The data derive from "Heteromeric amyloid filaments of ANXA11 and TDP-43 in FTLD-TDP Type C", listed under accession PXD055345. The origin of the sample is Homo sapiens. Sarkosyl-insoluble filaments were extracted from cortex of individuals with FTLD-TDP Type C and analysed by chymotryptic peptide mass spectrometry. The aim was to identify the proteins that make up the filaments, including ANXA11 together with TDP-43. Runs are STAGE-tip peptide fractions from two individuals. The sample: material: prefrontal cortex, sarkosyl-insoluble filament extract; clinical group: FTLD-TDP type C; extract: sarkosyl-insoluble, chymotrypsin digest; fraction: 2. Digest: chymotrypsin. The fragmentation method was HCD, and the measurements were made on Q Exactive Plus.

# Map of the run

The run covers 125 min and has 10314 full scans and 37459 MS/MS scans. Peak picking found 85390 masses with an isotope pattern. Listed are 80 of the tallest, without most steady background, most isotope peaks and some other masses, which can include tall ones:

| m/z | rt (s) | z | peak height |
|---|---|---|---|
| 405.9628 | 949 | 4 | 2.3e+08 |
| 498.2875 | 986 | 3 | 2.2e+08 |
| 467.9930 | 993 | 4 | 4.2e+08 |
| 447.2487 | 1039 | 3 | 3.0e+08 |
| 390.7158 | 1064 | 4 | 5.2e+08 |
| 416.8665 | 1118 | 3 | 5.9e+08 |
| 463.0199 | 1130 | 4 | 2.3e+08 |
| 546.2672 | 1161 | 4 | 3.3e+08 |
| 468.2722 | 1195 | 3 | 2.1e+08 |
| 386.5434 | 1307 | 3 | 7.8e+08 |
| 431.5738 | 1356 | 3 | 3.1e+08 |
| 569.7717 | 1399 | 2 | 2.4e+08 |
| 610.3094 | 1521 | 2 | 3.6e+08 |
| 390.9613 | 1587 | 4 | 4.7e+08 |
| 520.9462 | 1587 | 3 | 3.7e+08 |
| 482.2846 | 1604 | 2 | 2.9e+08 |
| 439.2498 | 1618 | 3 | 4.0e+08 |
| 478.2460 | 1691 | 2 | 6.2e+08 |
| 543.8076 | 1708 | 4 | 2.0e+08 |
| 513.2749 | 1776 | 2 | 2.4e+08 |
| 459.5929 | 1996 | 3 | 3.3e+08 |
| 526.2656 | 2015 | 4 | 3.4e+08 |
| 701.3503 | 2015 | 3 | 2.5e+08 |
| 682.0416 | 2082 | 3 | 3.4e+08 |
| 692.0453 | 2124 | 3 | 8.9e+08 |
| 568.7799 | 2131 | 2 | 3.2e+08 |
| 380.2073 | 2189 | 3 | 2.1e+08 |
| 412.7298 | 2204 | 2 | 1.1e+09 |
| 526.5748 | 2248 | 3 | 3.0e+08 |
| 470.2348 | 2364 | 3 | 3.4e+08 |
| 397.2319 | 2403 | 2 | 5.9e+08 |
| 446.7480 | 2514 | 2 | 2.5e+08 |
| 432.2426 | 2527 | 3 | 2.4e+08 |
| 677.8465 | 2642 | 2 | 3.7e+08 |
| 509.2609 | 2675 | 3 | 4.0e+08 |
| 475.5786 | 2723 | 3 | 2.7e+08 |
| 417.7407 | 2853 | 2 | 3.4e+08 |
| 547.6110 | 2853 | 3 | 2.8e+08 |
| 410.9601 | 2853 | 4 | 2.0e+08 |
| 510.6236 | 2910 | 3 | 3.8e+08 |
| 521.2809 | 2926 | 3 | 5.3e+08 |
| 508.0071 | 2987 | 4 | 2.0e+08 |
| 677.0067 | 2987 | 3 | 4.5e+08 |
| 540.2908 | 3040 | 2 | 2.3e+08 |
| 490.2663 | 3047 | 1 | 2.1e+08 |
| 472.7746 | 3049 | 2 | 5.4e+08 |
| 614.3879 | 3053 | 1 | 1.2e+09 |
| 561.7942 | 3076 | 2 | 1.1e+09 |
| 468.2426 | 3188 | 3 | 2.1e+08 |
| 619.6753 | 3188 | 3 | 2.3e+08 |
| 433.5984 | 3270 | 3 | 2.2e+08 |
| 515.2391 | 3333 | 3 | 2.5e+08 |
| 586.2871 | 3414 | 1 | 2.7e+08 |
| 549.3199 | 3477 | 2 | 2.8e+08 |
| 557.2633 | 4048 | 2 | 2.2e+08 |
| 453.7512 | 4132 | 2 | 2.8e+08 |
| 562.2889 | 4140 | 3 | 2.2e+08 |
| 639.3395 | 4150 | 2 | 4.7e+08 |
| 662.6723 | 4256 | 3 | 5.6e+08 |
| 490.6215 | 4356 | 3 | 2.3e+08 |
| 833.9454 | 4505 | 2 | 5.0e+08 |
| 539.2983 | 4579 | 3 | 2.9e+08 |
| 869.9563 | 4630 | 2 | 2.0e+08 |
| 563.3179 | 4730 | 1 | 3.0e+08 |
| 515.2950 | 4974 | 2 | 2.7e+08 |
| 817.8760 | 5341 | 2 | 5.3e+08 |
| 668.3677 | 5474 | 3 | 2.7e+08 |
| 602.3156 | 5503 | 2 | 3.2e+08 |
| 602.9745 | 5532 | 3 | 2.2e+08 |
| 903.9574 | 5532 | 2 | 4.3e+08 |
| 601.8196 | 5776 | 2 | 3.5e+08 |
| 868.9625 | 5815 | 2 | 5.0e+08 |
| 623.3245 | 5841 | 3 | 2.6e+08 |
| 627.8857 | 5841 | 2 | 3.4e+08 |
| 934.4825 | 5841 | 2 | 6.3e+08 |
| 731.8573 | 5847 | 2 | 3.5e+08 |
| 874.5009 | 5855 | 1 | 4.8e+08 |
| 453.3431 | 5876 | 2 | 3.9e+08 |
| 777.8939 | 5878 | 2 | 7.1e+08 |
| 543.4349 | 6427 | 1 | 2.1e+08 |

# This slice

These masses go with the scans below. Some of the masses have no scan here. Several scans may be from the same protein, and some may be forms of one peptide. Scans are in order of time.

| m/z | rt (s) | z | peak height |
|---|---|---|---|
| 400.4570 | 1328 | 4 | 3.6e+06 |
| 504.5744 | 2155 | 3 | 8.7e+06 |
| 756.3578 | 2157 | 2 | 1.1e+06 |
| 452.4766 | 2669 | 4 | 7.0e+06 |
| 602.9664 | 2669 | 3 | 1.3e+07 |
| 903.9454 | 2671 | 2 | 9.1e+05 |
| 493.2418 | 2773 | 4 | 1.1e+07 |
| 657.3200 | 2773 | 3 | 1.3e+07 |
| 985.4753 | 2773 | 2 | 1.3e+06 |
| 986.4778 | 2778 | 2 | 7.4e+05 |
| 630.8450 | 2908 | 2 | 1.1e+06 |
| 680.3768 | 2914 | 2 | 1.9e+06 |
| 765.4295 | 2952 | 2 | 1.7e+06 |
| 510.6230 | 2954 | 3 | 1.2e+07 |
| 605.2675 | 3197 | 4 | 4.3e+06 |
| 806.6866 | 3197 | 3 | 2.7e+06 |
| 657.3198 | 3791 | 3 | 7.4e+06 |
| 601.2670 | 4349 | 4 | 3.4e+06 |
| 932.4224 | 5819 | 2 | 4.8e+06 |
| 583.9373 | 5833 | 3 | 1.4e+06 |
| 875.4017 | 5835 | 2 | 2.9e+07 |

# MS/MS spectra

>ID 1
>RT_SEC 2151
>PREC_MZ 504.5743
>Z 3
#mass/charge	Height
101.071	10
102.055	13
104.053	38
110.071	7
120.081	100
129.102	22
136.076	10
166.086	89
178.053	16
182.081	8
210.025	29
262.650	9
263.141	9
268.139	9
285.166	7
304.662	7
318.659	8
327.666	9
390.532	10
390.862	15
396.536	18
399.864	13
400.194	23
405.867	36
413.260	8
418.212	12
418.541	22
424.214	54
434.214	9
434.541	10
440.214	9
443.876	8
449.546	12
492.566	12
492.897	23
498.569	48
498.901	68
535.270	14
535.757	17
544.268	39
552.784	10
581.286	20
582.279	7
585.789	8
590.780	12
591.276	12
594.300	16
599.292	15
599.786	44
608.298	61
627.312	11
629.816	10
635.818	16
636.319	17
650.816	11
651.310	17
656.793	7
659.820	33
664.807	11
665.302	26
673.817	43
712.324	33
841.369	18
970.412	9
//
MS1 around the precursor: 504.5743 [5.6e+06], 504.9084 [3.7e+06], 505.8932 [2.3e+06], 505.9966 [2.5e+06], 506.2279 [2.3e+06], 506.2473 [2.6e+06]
Assignment: QRKEEEMRQMF
Match probability: 99%
From: Septin-8 (SEPTIN8, Q92599)
Matched peaks:
y(1) 166.09
y(4) 581.29
y(5) 712.32
y(6) 841.37
y(7) 970.41
b(2) 285.17
b(3) 413.26
b(8)²⁺ 544.27
b(9)²⁺ 608.30
b(10)²⁺ 673.82
b(2)-NH3 268.14
b(4)-H2O²⁺ 262.65
b(4)-NH3²⁺ 263.14
b(5)-NH3²⁺ 327.67
b(8)-NH3²⁺ 535.76
b(9)-H2O²⁺ 599.29
b(9)-NH3²⁺ 599.79
b(10)-H2O²⁺ 664.81
b(10)-NH3²⁺ 665.30
a(1) 101.07
precursor-H2O³⁺ 498.57
precursor-NH3³⁺ 498.90
immonium E 102.06
immonium M 104.05
immonium F 120.08

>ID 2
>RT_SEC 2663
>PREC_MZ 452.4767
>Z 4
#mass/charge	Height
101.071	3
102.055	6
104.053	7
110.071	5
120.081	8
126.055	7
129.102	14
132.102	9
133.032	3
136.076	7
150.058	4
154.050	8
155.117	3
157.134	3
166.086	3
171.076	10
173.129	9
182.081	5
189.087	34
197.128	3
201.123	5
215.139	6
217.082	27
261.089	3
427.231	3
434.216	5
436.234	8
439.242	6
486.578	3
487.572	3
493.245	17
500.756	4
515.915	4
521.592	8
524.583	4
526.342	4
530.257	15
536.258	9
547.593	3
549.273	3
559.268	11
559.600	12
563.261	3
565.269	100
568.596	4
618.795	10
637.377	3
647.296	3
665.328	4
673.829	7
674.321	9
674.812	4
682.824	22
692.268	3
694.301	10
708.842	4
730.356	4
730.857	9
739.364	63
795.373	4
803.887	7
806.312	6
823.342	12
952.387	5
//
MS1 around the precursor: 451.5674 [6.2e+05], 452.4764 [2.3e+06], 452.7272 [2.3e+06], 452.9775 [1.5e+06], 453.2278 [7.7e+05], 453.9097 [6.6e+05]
Assignment: LSELQRKEEEMRQM
Match probability: 99%
From: Septin-8 (SEPTIN8, Q92599)
Matched peaks:
y(1) 150.06
y(3) 434.22
y(5) 694.30
y(6) 823.34
y(7) 952.39
y(9)²⁺ 618.80
y(10)²⁺ 682.82
y(11)²⁺ 739.36
y(11)³⁺ 493.25
y(12)²⁺ 803.89
y(12)³⁺ 536.26
b(2) 201.12
y(2)-NH3 261.09
y(6)-NH3 806.31
y(11)-H2O²⁺ 730.36
y(11)-NH3²⁺ 730.86
y(12)-NH3²⁺ 795.37
a(2) 173.13
internal SE-CO 189.09
internal SE 217.08
internal LQRK 526.34
immonium Q 101.07
immonium E 102.06
immonium M 104.05

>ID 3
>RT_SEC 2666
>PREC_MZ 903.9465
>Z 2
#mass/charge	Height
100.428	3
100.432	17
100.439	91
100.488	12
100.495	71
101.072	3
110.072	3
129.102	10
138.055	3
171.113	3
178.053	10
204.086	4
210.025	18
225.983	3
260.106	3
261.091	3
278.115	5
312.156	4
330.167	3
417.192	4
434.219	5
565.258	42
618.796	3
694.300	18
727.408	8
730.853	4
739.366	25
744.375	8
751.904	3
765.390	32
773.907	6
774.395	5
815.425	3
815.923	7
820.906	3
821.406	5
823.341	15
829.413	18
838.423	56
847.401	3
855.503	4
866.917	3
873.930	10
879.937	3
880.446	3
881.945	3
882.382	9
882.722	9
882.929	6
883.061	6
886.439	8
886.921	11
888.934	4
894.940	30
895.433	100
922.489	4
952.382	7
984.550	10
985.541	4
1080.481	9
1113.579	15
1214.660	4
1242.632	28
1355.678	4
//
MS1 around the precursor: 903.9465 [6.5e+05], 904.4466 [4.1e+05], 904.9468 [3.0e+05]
The same neutral mass as scan 2, at another charge and at about the same time. Shared peaks include scan 2's y(3), y(5), y(6), y(7), y(9)²⁺ and y(11)²⁺.
Assignment: LSELQRKEEEMRQM
Match probability: 99%
From: Septin-8 (SEPTIN8, Q92599)
Matched peaks:
y(2) 278.12
y(3) 434.22
y(4) 565.26
y(5) 694.30
y(6) 823.34
y(7) 952.38
y(8) 1080.48
y(9)²⁺ 618.80
y(11)²⁺ 739.37
y(13)²⁺ 847.40
b(3) 330.17
b(6) 727.41
b(7) 855.50
b(8) 984.55
b(9) 1113.58
b(10) 1242.63
b(12)²⁺ 765.39
b(13)²⁺ 829.41
y(2)-H2O 260.11
y(2)-NH3 261.09
y(3)-NH3 417.19
y(11)-NH3²⁺ 730.85
b(3)-H2O 312.16
b(13)-NH3²⁺ 820.91
precursor-H2O²⁺ 894.94
precursor-NH3²⁺ 895.43
immonium Q 101.07
b(13)-NH3²⁺ M+1 821.41

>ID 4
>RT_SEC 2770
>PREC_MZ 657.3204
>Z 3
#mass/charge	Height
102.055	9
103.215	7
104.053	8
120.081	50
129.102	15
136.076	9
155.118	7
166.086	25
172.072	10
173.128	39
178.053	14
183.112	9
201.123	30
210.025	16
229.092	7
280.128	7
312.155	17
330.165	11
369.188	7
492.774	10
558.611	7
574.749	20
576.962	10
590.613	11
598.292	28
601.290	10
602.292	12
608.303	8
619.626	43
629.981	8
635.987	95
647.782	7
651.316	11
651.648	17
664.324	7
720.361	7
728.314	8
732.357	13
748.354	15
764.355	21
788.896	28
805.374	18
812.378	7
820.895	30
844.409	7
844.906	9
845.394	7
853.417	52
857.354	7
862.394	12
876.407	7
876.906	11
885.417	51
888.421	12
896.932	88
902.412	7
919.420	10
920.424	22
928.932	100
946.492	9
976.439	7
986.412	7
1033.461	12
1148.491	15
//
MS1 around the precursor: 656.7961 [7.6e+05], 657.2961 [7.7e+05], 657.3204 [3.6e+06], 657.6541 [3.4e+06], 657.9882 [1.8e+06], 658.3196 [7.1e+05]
Against scan 3, this peptide measures about 163.06 Da heavier. The peaks in common include scan 3's b(3). Shifted by that mass, divided by the ion's charge: that scan's y(4) to 728.31 (y(5) here), y(5) to 857.35 (y(6) here), y(6) to 986.41 (y(7) here), y(11)²⁺ to 820.90 (y(12)²⁺ here), y(13)²⁺ to 928.93 (y(14)²⁺ here).
Assignment: LSELQRKEEEM[Oxidation]RQMF
Match probability: 60%
Other possibilities: LSELQRKEEEMRQM[Oxidation]F (prob. 35%)
Positional isomers that this scan does not fully resolve.
From: Septin-8 (SEPTIN8, Q92599)
Matched peaks for the leading candidate:
y(1) 166.09
y(5) 728.31
y(6) 857.35
y(7) 986.41
y(11)²⁺ 764.36
y(12)²⁺ 820.90
y(13)²⁺ 885.42
y(13)³⁺ 590.61
y(14)²⁺ 928.93
y(14)³⁺ 619.63
b(2) 201.12
b(3) 330.17
b(8)²⁺ 492.77
y(5)-CH4SO 664.32
y(11)-CH4SO²⁺ 732.36
y(12)-CH4SO²⁺ 788.90
y(12)-NH3²⁺ 812.38
y(13)-CH4SO²⁺ 853.42
y(13)-H2O²⁺ 876.41
y(13)-NH3²⁺ 876.91
y(14)-CH4SO²⁺ 896.93
y(14)-NH3²⁺ 920.42
b(2)-H2O 183.11
b(3)-H2O 312.16
a(2) 173.13
precursor-CH4SO³⁺ 635.99
precursor-H2O³⁺ 651.32
precursor-NH3³⁺ 651.65
immonium E 102.06
immonium M 104.05
immonium F 120.08

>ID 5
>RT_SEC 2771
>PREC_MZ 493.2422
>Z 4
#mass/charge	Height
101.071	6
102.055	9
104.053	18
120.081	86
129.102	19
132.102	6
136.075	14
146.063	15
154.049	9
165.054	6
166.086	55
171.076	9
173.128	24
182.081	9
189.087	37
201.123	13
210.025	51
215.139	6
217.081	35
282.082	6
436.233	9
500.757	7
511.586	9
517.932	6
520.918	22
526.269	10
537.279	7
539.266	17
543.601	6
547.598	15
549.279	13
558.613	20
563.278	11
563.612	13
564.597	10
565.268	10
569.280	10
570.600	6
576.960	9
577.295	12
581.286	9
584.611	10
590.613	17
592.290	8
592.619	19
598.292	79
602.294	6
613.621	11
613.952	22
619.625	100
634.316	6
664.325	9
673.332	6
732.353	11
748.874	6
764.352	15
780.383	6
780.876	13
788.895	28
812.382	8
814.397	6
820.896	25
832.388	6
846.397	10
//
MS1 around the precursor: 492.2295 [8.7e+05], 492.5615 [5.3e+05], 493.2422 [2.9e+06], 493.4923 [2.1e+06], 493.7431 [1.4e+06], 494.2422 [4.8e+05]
Against scan 2, the neutral mass is about 163.06 Da heavier. The peaks in common include scan 2's b(2). Shifted by that mass, divided by the ion's charge: scan 2's y(10)²⁺ to 764.35 (y(11)²⁺ here), y(11)²⁺ to 820.90 (y(12)²⁺ here), y(11)³⁺ to 547.60 (y(12)³⁺ here), y(12)³⁺ to 590.61 (y(13)³⁺ here).
Assignment: LSELQRKEEEM[Oxidation]RQMF
Match probability: 95%
From: Septin-8 (SEPTIN8, Q92599)
Matched peaks:
y(1) 166.09
y(4) 581.29
y(11)²⁺ 764.35
y(12)²⁺ 820.90
y(12)³⁺ 547.60
y(13)³⁺ 590.61
y(14)³⁺ 619.63
b(2) 201.12
b(13)³⁺ 558.61
b(14)³⁺ 602.29
y(4)-H2O 563.28
y(5)-CH4SO 664.33
y(11)-CH4SO²⁺ 732.35
y(12)-CH4SO²⁺ 788.90
y(12)-NH3²⁺ 812.38
a(2) 173.13
immonium Q 101.07
immonium E 102.06
immonium M 104.05
immonium F 120.08

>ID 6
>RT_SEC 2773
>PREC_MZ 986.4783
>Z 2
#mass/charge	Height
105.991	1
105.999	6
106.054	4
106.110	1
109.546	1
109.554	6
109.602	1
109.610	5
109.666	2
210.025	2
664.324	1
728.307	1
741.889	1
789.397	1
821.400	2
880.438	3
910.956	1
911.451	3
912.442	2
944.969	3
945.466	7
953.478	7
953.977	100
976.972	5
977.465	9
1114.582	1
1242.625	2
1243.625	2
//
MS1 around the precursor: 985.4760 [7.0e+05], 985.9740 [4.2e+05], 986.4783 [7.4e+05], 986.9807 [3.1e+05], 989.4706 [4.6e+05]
Assignment: no reliable match

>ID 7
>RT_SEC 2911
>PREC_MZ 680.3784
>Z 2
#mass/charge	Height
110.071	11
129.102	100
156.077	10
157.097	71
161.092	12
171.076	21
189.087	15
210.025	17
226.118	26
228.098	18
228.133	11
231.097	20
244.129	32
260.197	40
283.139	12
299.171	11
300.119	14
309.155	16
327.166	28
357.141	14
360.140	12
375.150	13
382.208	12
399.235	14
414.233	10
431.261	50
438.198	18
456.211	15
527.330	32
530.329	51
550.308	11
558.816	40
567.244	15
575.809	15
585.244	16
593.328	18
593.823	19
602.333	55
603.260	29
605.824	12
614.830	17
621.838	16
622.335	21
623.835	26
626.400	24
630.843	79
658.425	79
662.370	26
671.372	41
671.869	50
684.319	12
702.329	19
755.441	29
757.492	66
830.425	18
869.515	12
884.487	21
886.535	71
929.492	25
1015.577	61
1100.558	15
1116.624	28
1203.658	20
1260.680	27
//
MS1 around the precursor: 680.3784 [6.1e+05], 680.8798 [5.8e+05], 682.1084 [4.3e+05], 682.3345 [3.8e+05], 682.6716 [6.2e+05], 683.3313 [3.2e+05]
Assignment: VGSTEEVKVGNKL
Match probability: 99%
From: Septin-8 (SEPTIN8, Q92599)
Matched peaks:
y(2) 260.20
y(4) 431.26
y(5) 530.33
y(6) 658.43
y(7) 757.49
y(8) 886.54
y(9) 1015.58
y(10) 1116.62
y(10)²⁺ 558.82
y(11) 1203.66
y(11)²⁺ 602.33
y(12) 1260.68
y(12)²⁺ 630.84
b(2) 157.10
b(3) 244.13
b(6) 603.26
b(7) 702.33
b(8) 830.43
b(9) 929.49
b(11) 1100.56
b(12)²⁺ 614.83
y(4)-NH3 414.23
y(8)-NH3 869.52
y(10)-NH3²⁺ 550.31
y(11)-H2O²⁺ 593.33
y(11)-NH3²⁺ 593.82
y(12)-H2O²⁺ 621.84
y(12)-NH3²⁺ 622.34
b(3)-H2O 226.12
b(4)-H2O 327.17
b(5)-H2O 456.21
b(7)-H2O 684.32
b(12)-H2O²⁺ 605.82
a(2) 129.10
precursor-H2O²⁺ 671.37
precursor-NH3²⁺ 671.87
internal ST-CO 161.09
internal ST-H2O 171.08
internal ST 189.09
internal TE 231.10
internal TEE 360.14
internal GSTE 375.15
internal KVGN 399.24

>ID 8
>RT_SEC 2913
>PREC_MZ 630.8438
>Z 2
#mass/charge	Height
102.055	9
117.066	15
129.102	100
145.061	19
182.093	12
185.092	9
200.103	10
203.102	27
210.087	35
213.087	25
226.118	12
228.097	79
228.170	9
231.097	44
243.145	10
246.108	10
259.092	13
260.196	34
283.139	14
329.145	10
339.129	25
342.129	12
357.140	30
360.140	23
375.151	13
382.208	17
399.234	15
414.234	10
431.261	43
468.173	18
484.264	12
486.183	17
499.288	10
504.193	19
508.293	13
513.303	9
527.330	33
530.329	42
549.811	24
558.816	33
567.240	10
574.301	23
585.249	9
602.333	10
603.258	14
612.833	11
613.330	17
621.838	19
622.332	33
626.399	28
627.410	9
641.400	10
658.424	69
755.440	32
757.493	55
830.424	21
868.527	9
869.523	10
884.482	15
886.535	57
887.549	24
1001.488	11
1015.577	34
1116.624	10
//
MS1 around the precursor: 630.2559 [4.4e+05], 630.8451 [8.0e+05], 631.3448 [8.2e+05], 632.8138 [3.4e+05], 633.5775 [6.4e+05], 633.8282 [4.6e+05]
Against scan 7, the neutral mass is about 99.07 Da lighter. Recurring here: that scan's y(5), y(6), y(7), y(8), y(9), y(10), y(10)²⁺ and y(11)²⁺. Shifted by that mass: scan 7's b(3) to 145.06 (b(2) here), b(6) to 504.19 (b(5) here), b(7) to 603.26 (b(6) here), b(9) to 830.42 (b(8) here), b(11) to 1001.49 (b(10) here).
Assignment: GSTEEVKVGNKL
Match probability: 99%
From: Septin-8 (SEPTIN8, Q92599)
Matched peaks:
y(2) 260.20
y(4) 431.26
y(5) 530.33
y(6) 658.42
y(7) 757.49
y(8) 886.54
y(9) 1015.58
y(9)²⁺ 508.29
y(10) 1116.62
y(10)²⁺ 558.82
y(11)²⁺ 602.33
b(2) 145.06
b(3) 246.11
b(4) 375.15
b(5) 504.19
b(6) 603.26
b(8) 830.42
b(10) 1001.49
y(4)-NH3 414.23
y(5)-NH3 513.30
y(6)-NH3 641.40
y(8)-H2O 868.53
y(9)-H2O²⁺ 499.29
y(10)-H2O²⁺ 549.81
b(3)-H2O 228.10
b(4)-H2O 357.14
b(5)-H2O 486.18
b(6)-H2O 585.25
a(2) 117.07
precursor-H2O²⁺ 621.84
precursor-NH3²⁺ 622.33
internal TE-CO 203.10
internal TE-H2O 213.09
internal VK 228.17
internal TE 231.10
internal NK 243.15
internal EE 259.09
internal TEE-H2O 342.13
internal TEE 360.14
internal KVGN 399.23
immonium E 102.06
y(8)-H2O M+1 869.52

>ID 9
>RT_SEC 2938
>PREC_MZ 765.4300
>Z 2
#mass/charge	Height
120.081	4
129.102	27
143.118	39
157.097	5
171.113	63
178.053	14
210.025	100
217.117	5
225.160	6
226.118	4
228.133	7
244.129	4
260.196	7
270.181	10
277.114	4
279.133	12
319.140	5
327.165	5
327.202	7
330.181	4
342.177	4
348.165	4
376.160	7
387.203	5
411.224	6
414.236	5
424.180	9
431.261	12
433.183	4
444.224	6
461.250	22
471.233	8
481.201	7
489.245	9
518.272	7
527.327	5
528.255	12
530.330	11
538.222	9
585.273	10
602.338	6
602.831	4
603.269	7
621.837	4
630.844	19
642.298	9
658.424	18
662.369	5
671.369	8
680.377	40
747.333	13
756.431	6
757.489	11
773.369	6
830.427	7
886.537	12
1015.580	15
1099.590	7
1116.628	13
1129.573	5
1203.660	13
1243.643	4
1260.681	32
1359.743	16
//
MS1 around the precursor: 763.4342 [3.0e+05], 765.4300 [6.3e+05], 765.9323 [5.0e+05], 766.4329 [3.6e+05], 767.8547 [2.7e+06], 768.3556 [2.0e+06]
Against scan 7, this peptide measures about 170.10 Da heavier. Shared peaks include that scan's y(7), y(8), y(9), y(10), y(11), y(11)²⁺, y(12) and y(12)²⁺. Shifted by that mass: that scan's b(2) to 327.20 (b(4) here), b(3) to 414.24 (b(5) here), b(6) to 773.37 (b(8) here), b(9) to 1099.59 (b(11) here).
Assignment: AVVGSTEEVKVGNKL
Match probability: 99%
From: Septin-8 (SEPTIN8, Q92599)
Matched peaks:
y(2) 260.20
y(4) 431.26
y(5) 530.33
y(6) 658.42
y(7) 757.49
y(8) 886.54
y(9) 1015.58
y(10) 1116.63
y(11) 1203.66
y(11)²⁺ 602.34
y(12) 1260.68
y(12)²⁺ 630.84
y(13) 1359.74
y(13)²⁺ 680.38
b(2) 171.11
b(3) 270.18
b(4) 327.20
b(5) 414.24
b(8) 773.37
b(11) 1099.59
y(12)-NH3 1243.64
y(12)-H2O²⁺ 621.84
y(13)-H2O²⁺ 671.37
a(2) 143.12
precursor-H2O²⁺ 756.43
internal VG-CO 129.10
internal VG 157.10
internal VGS-H2O 226.12
internal VGS 244.13

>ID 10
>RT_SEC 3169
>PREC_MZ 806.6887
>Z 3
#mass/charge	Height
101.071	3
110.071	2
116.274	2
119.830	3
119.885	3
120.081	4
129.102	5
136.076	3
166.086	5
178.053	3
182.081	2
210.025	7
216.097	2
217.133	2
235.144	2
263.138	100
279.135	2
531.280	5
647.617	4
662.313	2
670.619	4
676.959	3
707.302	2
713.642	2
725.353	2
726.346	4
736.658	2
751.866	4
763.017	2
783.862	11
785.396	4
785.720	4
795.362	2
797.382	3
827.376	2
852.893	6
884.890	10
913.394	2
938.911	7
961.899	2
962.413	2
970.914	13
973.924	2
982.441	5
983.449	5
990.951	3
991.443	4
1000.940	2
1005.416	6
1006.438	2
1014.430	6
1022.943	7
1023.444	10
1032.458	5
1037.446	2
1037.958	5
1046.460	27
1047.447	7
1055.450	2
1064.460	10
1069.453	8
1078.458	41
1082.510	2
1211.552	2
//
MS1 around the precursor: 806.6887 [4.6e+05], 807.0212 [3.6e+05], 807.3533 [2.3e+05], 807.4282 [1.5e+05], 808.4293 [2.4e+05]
Assignment: RRC[Carbamidomethyl]KLEEM[Oxidation]GFQDSDGDSQPF
Match probability: 99%
From: Septin-8 (SEPTIN8, Q92599)
Matched peaks:
y(1) 166.09
y(2) 263.14
b(10)²⁺ 662.31
b(11)²⁺ 726.35
b(12)²⁺ 783.86
b(13)²⁺ 827.38
b(14)²⁺ 884.89
b(15)²⁺ 913.39
b(16)²⁺ 970.91
b(17)²⁺ 1014.43
b(18)²⁺ 1078.46
b(16)-H2O²⁺ 961.90
b(17)-H2O²⁺ 1005.42
b(18)-H2O²⁺ 1069.45
internal SQ 216.10
immonium Q 101.07
immonium F 120.08

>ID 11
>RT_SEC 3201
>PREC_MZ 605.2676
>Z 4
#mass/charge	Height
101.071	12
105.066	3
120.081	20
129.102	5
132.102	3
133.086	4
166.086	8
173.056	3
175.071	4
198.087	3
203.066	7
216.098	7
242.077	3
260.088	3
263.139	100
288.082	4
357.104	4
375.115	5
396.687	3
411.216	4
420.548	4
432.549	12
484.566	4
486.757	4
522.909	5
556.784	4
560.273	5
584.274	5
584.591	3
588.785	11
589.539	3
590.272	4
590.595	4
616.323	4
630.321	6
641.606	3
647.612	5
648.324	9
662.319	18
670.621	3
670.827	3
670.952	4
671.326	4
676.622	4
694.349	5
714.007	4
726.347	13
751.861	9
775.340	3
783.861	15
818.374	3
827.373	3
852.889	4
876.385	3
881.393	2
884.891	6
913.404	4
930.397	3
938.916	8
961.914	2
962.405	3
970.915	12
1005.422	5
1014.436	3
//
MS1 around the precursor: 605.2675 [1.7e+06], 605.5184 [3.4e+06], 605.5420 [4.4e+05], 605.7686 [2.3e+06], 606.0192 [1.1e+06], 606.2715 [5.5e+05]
Same neutral mass as scan 10, in a different charge state. Recurring here: scan 10's b(12)²⁺, b(13)²⁺, b(14)²⁺, b(15)²⁺, b(16)²⁺, b(17)²⁺, y(1) and y(2).
Assignment: RRC[Carbamidomethyl]KLEEM[Oxidation]GFQDSDGDSQPF
Match probability: 99%
From: Septin-8 (SEPTIN8, Q92599)
Matched peaks:
y(1) 166.09
y(2) 263.14
b(7)²⁺ 486.76
b(8)²⁺ 560.27
b(9)²⁺ 588.79
b(10)²⁺ 662.32
b(11)²⁺ 726.35
b(11)³⁺ 484.57
b(12)²⁺ 783.86
b(12)³⁺ 522.91
b(13)²⁺ 827.37
b(14)²⁺ 884.89
b(15)²⁺ 913.40
b(16)²⁺ 970.92
b(16)³⁺ 647.61
b(17)²⁺ 1014.44
b(17)³⁺ 676.62
b(12)-NH3²⁺ 775.34
b(13)-H2O²⁺ 818.37
b(14)-NH3²⁺ 876.39
b(16)-H2O²⁺ 961.91
b(16)-NH3²⁺ 962.41
b(17)-H2O²⁺ 1005.42
internal DG 173.06
internal DS-CO 175.07
internal SQ-H2O 198.09
internal DS 203.07
internal SQ 216.10
internal SDG-H2O 242.08
internal SDG 260.09
internal DGD 288.08
internal DSDG 375.12
immonium Q 101.07
immonium F 120.08

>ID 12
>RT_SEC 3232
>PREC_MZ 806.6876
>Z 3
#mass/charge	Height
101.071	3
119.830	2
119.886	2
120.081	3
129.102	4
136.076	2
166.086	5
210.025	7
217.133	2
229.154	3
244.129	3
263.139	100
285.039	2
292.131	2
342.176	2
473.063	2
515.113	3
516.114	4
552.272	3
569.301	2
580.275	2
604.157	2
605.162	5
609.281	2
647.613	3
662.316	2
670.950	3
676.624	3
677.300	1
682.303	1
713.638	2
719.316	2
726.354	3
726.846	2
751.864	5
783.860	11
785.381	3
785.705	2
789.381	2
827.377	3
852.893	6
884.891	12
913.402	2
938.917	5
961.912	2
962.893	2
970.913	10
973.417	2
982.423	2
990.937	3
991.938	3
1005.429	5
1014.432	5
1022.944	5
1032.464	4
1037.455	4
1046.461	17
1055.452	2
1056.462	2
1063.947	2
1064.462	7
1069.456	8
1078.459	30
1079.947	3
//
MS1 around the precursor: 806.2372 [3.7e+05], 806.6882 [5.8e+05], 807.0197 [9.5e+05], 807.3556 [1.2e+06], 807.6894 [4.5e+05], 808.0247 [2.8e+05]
Same neutral mass as scan 11, at another charge. Recurring here: that scan's b(12)²⁺, b(13)²⁺, b(14)²⁺, b(15)²⁺, b(16)²⁺, b(17)²⁺, y(1) and y(2).
Assignment: RRC[Carbamidomethyl]KLEEM[Oxidation]GFQDSDGDSQPF
Match probability: 99%
From: Septin-8 (SEPTIN8, Q92599)
Matched peaks:
y(1) 166.09
y(2) 263.14
y(17)²⁺ 973.42
b(10)²⁺ 662.32
b(11)²⁺ 726.35
b(12)²⁺ 783.86
b(13)²⁺ 827.38
b(14)²⁺ 884.89
b(15)²⁺ 913.40
b(16)²⁺ 970.91
b(17)²⁺ 1014.43
b(18)²⁺ 1078.46
b(9)-NH3²⁺ 580.28
b(16)-H2O²⁺ 961.91
b(17)-H2O²⁺ 1005.43
b(18)-H2O²⁺ 1069.46
immonium Q 101.07
immonium F 120.08

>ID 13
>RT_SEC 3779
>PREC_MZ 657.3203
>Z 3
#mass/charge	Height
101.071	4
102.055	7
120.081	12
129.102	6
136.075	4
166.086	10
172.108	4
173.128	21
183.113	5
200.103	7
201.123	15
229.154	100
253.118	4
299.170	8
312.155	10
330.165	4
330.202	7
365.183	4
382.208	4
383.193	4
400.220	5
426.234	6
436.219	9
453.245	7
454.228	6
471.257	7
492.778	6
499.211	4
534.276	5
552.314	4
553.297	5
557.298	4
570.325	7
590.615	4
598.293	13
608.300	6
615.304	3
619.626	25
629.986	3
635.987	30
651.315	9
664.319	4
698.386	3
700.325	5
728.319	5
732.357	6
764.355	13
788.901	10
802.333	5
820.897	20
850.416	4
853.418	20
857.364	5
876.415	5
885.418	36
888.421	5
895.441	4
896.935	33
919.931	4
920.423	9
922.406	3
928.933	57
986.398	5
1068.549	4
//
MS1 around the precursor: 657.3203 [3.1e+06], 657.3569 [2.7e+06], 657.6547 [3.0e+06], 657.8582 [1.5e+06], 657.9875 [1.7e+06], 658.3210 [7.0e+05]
Same neutral mass as scan 5, in a different charge state, but 17 min later. A modification may sit on another residue here, which would move the fragments between the two sites. The peaks in common include scan 5's b(2), y(1), y(11)²⁺, y(12)²⁺, y(13)³⁺ and y(14)³⁺.
Assignment: LSELQRKEEEMRQM[Oxidation]F
Match probability: 50%
Other possibilities: LSELQRKEEEM[Oxidation]RQMF (prob. 45%)
Positional isomers that this scan does not fully resolve.
From: Septin-8 (SEPTIN8, Q92599)
Matched peaks for the leading candidate:
y(1) 166.09
y(5) 728.32
y(6) 857.36
y(7) 986.40
y(10)²⁺ 700.33
y(11)²⁺ 764.36
y(12)²⁺ 820.90
y(13)²⁺ 885.42
y(13)³⁺ 590.62
y(14)²⁺ 928.93
y(14)³⁺ 619.63
b(2) 201.12
b(3) 330.17
b(8)²⁺ 492.78
b(9)²⁺ 557.30
y(5)-CH4SO 664.32
y(7)-CH4SO 922.41
y(11)-CH4SO²⁺ 732.36
y(12)-CH4SO²⁺ 788.90
y(13)-CH4SO²⁺ 853.42
y(13)-H2O²⁺ 876.42
y(14)-CH4SO²⁺ 896.94
y(14)-H2O²⁺ 919.93
y(14)-NH3²⁺ 920.42
b(2)-H2O 183.11
b(3)-H2O 312.16
b(5)-H2O 553.30
a(2) 173.13
precursor-CH4SO³⁺ 635.99
precursor-H2O³⁺ 651.32
immonium Q 101.07
immonium E 102.06
immonium F 120.08
Probable co-eluting peptide: QAVTAVQTANTPL (2+), giving b(2) 200.10, y(2) 229.15, b(3) 299.17, y(3) 330.20, b(4) 400.22, b(5) 471.26, b(6) 570.33, b(7) 698.39

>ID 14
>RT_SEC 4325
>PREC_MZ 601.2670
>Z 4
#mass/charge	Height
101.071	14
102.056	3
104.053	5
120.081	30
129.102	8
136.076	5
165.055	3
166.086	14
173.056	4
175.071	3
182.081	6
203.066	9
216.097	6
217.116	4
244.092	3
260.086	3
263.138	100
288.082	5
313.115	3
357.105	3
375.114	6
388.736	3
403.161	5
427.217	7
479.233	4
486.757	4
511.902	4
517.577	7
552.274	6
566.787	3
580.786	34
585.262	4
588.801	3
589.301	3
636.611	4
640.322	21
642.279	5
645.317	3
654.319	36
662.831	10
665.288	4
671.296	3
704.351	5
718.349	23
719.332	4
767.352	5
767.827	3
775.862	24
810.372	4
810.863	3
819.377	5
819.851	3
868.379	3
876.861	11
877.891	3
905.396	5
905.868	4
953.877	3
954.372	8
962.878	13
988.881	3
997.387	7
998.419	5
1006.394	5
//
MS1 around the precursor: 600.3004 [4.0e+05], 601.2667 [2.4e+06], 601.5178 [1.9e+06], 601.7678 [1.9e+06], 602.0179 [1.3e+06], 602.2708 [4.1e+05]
Against scan 12, the neutral mass is about 16.00 Da lighter. Recurring here: that scan's y(1) and y(2). Moved by the same mass, divided by the ion's charge: that scan's b(10)²⁺ to 654.32, b(11)²⁺ to 718.35, b(12)²⁺ to 775.86, b(13)²⁺ to 819.38, b(15)²⁺ to 905.40.
Assignment: RRC[Carbamidomethyl]KLEEMGFQDSDGDSQPF
Match probability: 99%
From: Septin-8 (SEPTIN8, Q92599)
Matched peaks:
y(1) 166.09
y(2) 263.14
b(7)²⁺ 486.76
b(8)²⁺ 552.27
b(9)²⁺ 580.79
b(10)²⁺ 654.32
b(11)²⁺ 718.35
b(11)³⁺ 479.23
b(12)²⁺ 775.86
b(12)³⁺ 517.58
b(13)²⁺ 819.38
b(15)²⁺ 905.40
b(16)³⁺ 642.28
b(17)³⁺ 671.30
b(10)-H2O²⁺ 645.32
b(12)-NH3²⁺ 767.35
b(13)-H2O²⁺ 810.37
b(13)-NH3²⁺ 810.86
b(14)-NH3²⁺ 868.38
internal DG 173.06
internal DS-CO 175.07
internal DS 203.07
internal SQ 216.10
internal QD 244.09
internal SDG 260.09
internal DGD 288.08
internal DSDG 375.11
immonium Q 101.07
immonium E 102.06
immonium M 104.05
immonium F 120.08

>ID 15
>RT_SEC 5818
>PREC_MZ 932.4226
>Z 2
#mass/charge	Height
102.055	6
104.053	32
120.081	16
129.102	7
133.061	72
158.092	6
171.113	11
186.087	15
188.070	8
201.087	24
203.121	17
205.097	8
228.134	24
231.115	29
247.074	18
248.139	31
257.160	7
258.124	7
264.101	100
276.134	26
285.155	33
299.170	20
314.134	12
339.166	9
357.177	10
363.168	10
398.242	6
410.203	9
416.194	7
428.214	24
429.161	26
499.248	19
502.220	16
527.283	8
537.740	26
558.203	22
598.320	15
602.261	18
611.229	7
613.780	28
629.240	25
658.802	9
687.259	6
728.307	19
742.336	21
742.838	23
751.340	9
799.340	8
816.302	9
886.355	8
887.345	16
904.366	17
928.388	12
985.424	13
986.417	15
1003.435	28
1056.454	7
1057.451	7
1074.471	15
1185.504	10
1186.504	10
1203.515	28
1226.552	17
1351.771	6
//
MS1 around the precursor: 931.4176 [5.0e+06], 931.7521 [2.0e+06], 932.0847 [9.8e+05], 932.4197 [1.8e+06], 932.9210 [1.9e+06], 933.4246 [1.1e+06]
Assignment: QFPTDDEAVAEINAVMN
Match probability: 99%
From: Septin-8 (SEPTIN8, Q92599)
Matched peaks:
y(1) 133.06
y(2) 264.10
y(3) 363.17
b(2) 276.13
b(8) 904.37
b(9) 1003.44
b(10) 1074.47
b(11) 1203.52
y(2)-NH3 247.07
y(4)-H2O 416.19
b(2)-H2O 258.12
b(6)-NH3 687.26
b(7)-NH3 816.30
b(8)-H2O 886.36
b(8)-NH3 887.35
b(9)-H2O 985.42
b(9)-NH3 986.42
b(10)-H2O 1056.45
b(10)-NH3 1057.45
b(11)-H2O 1185.50
a(2) 248.14
internal NA-CO 158.09
internal AV 171.11
internal NA 186.09
internal EA 201.09
internal VM-CO 203.12
internal IN 228.13
internal VM 231.12
internal NAV 285.16
internal INA 299.17
internal PTD 314.13
internal EIN-H2O 339.17
internal EIN 357.18
internal INAV 398.24
internal AEIN 428.21
internal PTDD 429.16
internal PTDDE 558.20
internal PTDDEA 629.24
immonium E 102.06
immonium M 104.05
immonium F 120.08
b(11)-H2O M+1 1186.50

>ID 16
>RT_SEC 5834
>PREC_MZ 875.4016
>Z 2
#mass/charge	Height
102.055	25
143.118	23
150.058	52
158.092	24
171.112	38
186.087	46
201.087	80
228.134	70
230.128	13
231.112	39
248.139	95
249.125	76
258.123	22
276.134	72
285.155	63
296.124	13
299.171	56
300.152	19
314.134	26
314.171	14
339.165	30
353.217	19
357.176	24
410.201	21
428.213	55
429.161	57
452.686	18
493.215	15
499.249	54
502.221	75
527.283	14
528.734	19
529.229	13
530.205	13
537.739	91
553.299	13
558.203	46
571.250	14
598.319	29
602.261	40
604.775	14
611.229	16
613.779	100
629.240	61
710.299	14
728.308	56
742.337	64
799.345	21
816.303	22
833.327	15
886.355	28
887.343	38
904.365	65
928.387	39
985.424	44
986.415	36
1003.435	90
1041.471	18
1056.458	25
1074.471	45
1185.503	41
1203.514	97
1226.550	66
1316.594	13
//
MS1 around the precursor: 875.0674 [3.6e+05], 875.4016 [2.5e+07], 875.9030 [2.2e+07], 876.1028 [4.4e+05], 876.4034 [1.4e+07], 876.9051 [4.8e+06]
Against scan 15, this peptide measures about 114.04 Da lighter. The peaks in common include scan 15's b(2), b(8), b(9), b(10) and b(11). Shifted by that mass: scan 15's y(2) to 150.06 (y(1) here), y(3) to 249.13 (y(2) here).
Assignment: QFPTDDEAVAEINAVM
Match probability: 99%
From: Septin-8 (SEPTIN8, Q92599)
Matched peaks:
y(1) 150.06
y(2) 249.13
b(2) 276.13
b(7) 833.33
b(8) 904.37
b(9) 1003.44
b(10) 1074.47
b(11) 1203.51
b(12) 1316.59
b(2)-H2O 258.12
b(5)-H2O 571.25
b(7)-NH3 816.30
b(8)-H2O 886.36
b(8)-NH3 887.34
b(9)-H2O 985.42
b(9)-NH3 986.42
b(10)-H2O 1056.46
b(11)-H2O 1185.50
a(2) 248.14
internal NAV 285.16
internal PTD-H2O 296.12
internal INA 299.17
internal EAV 300.15
internal PTD 314.13
internal AEI 314.17
internal EIN-H2O 339.17
internal EIN 357.18
internal AEIN 428.21
internal PTDD 429.16
internal PTDDE 558.20
internal PTDDEA 629.24
immonium E 102.06

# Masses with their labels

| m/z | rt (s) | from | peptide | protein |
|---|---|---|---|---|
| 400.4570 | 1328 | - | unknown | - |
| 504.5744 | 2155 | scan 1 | QRKEEEMRQMF | SEPTIN8 |
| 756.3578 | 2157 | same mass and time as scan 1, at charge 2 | QRKEEEMRQMF | SEPTIN8 |
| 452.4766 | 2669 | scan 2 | LSELQRKEEEMRQM | SEPTIN8 |
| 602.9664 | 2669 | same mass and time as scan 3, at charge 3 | LSELQRKEEEMRQM | SEPTIN8 |
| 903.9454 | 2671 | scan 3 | LSELQRKEEEMRQM | SEPTIN8 |
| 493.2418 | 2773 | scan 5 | LSELQRKEEEM[Oxidation]RQMF | SEPTIN8 |
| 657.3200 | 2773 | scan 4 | LSELQRKEEEM[Oxidation]RQMF (site uncertain) | SEPTIN8 |
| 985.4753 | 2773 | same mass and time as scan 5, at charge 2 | LSELQRKEEEM[Oxidation]RQMF | SEPTIN8 |
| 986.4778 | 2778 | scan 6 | unknown | - |
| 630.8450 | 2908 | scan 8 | GSTEEVKVGNKL | SEPTIN8 |
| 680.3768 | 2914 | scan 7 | VGSTEEVKVGNKL | SEPTIN8 |
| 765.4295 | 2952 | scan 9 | AVVGSTEEVKVGNKL | SEPTIN8 |
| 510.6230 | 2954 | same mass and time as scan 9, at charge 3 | AVVGSTEEVKVGNKL | SEPTIN8 |
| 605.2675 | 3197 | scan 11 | RRC[Carbamidomethyl]KLEEM[Oxidation]GFQDSDGDSQPF | SEPTIN8 |
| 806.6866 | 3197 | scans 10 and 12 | RRC[Carbamidomethyl]KLEEM[Oxidation]GFQDSDGDSQPF | SEPTIN8 |
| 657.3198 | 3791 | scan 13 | LSELQRKEEEMRQM[Oxidation]F (site uncertain) | SEPTIN8 |
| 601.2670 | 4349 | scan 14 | RRC[Carbamidomethyl]KLEEMGFQDSDGDSQPF | SEPTIN8 |
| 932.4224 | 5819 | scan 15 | QFPTDDEAVAEINAVMN | SEPTIN8 |
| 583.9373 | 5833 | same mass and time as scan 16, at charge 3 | QFPTDDEAVAEINAVM | SEPTIN8 |
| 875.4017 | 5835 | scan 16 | QFPTDDEAVAEINAVM | SEPTIN8 |

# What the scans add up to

- Scans 1, 2, 3, 4, 5, 7, 8, 9, 10, 11, 12, 13, 14, 15 and 16: 9 peptides of Septin-8 (SEPTIN8, Q92599). These scans cover residues 216-232, 238-252, 301-320 and 334-348 of its 483 residues.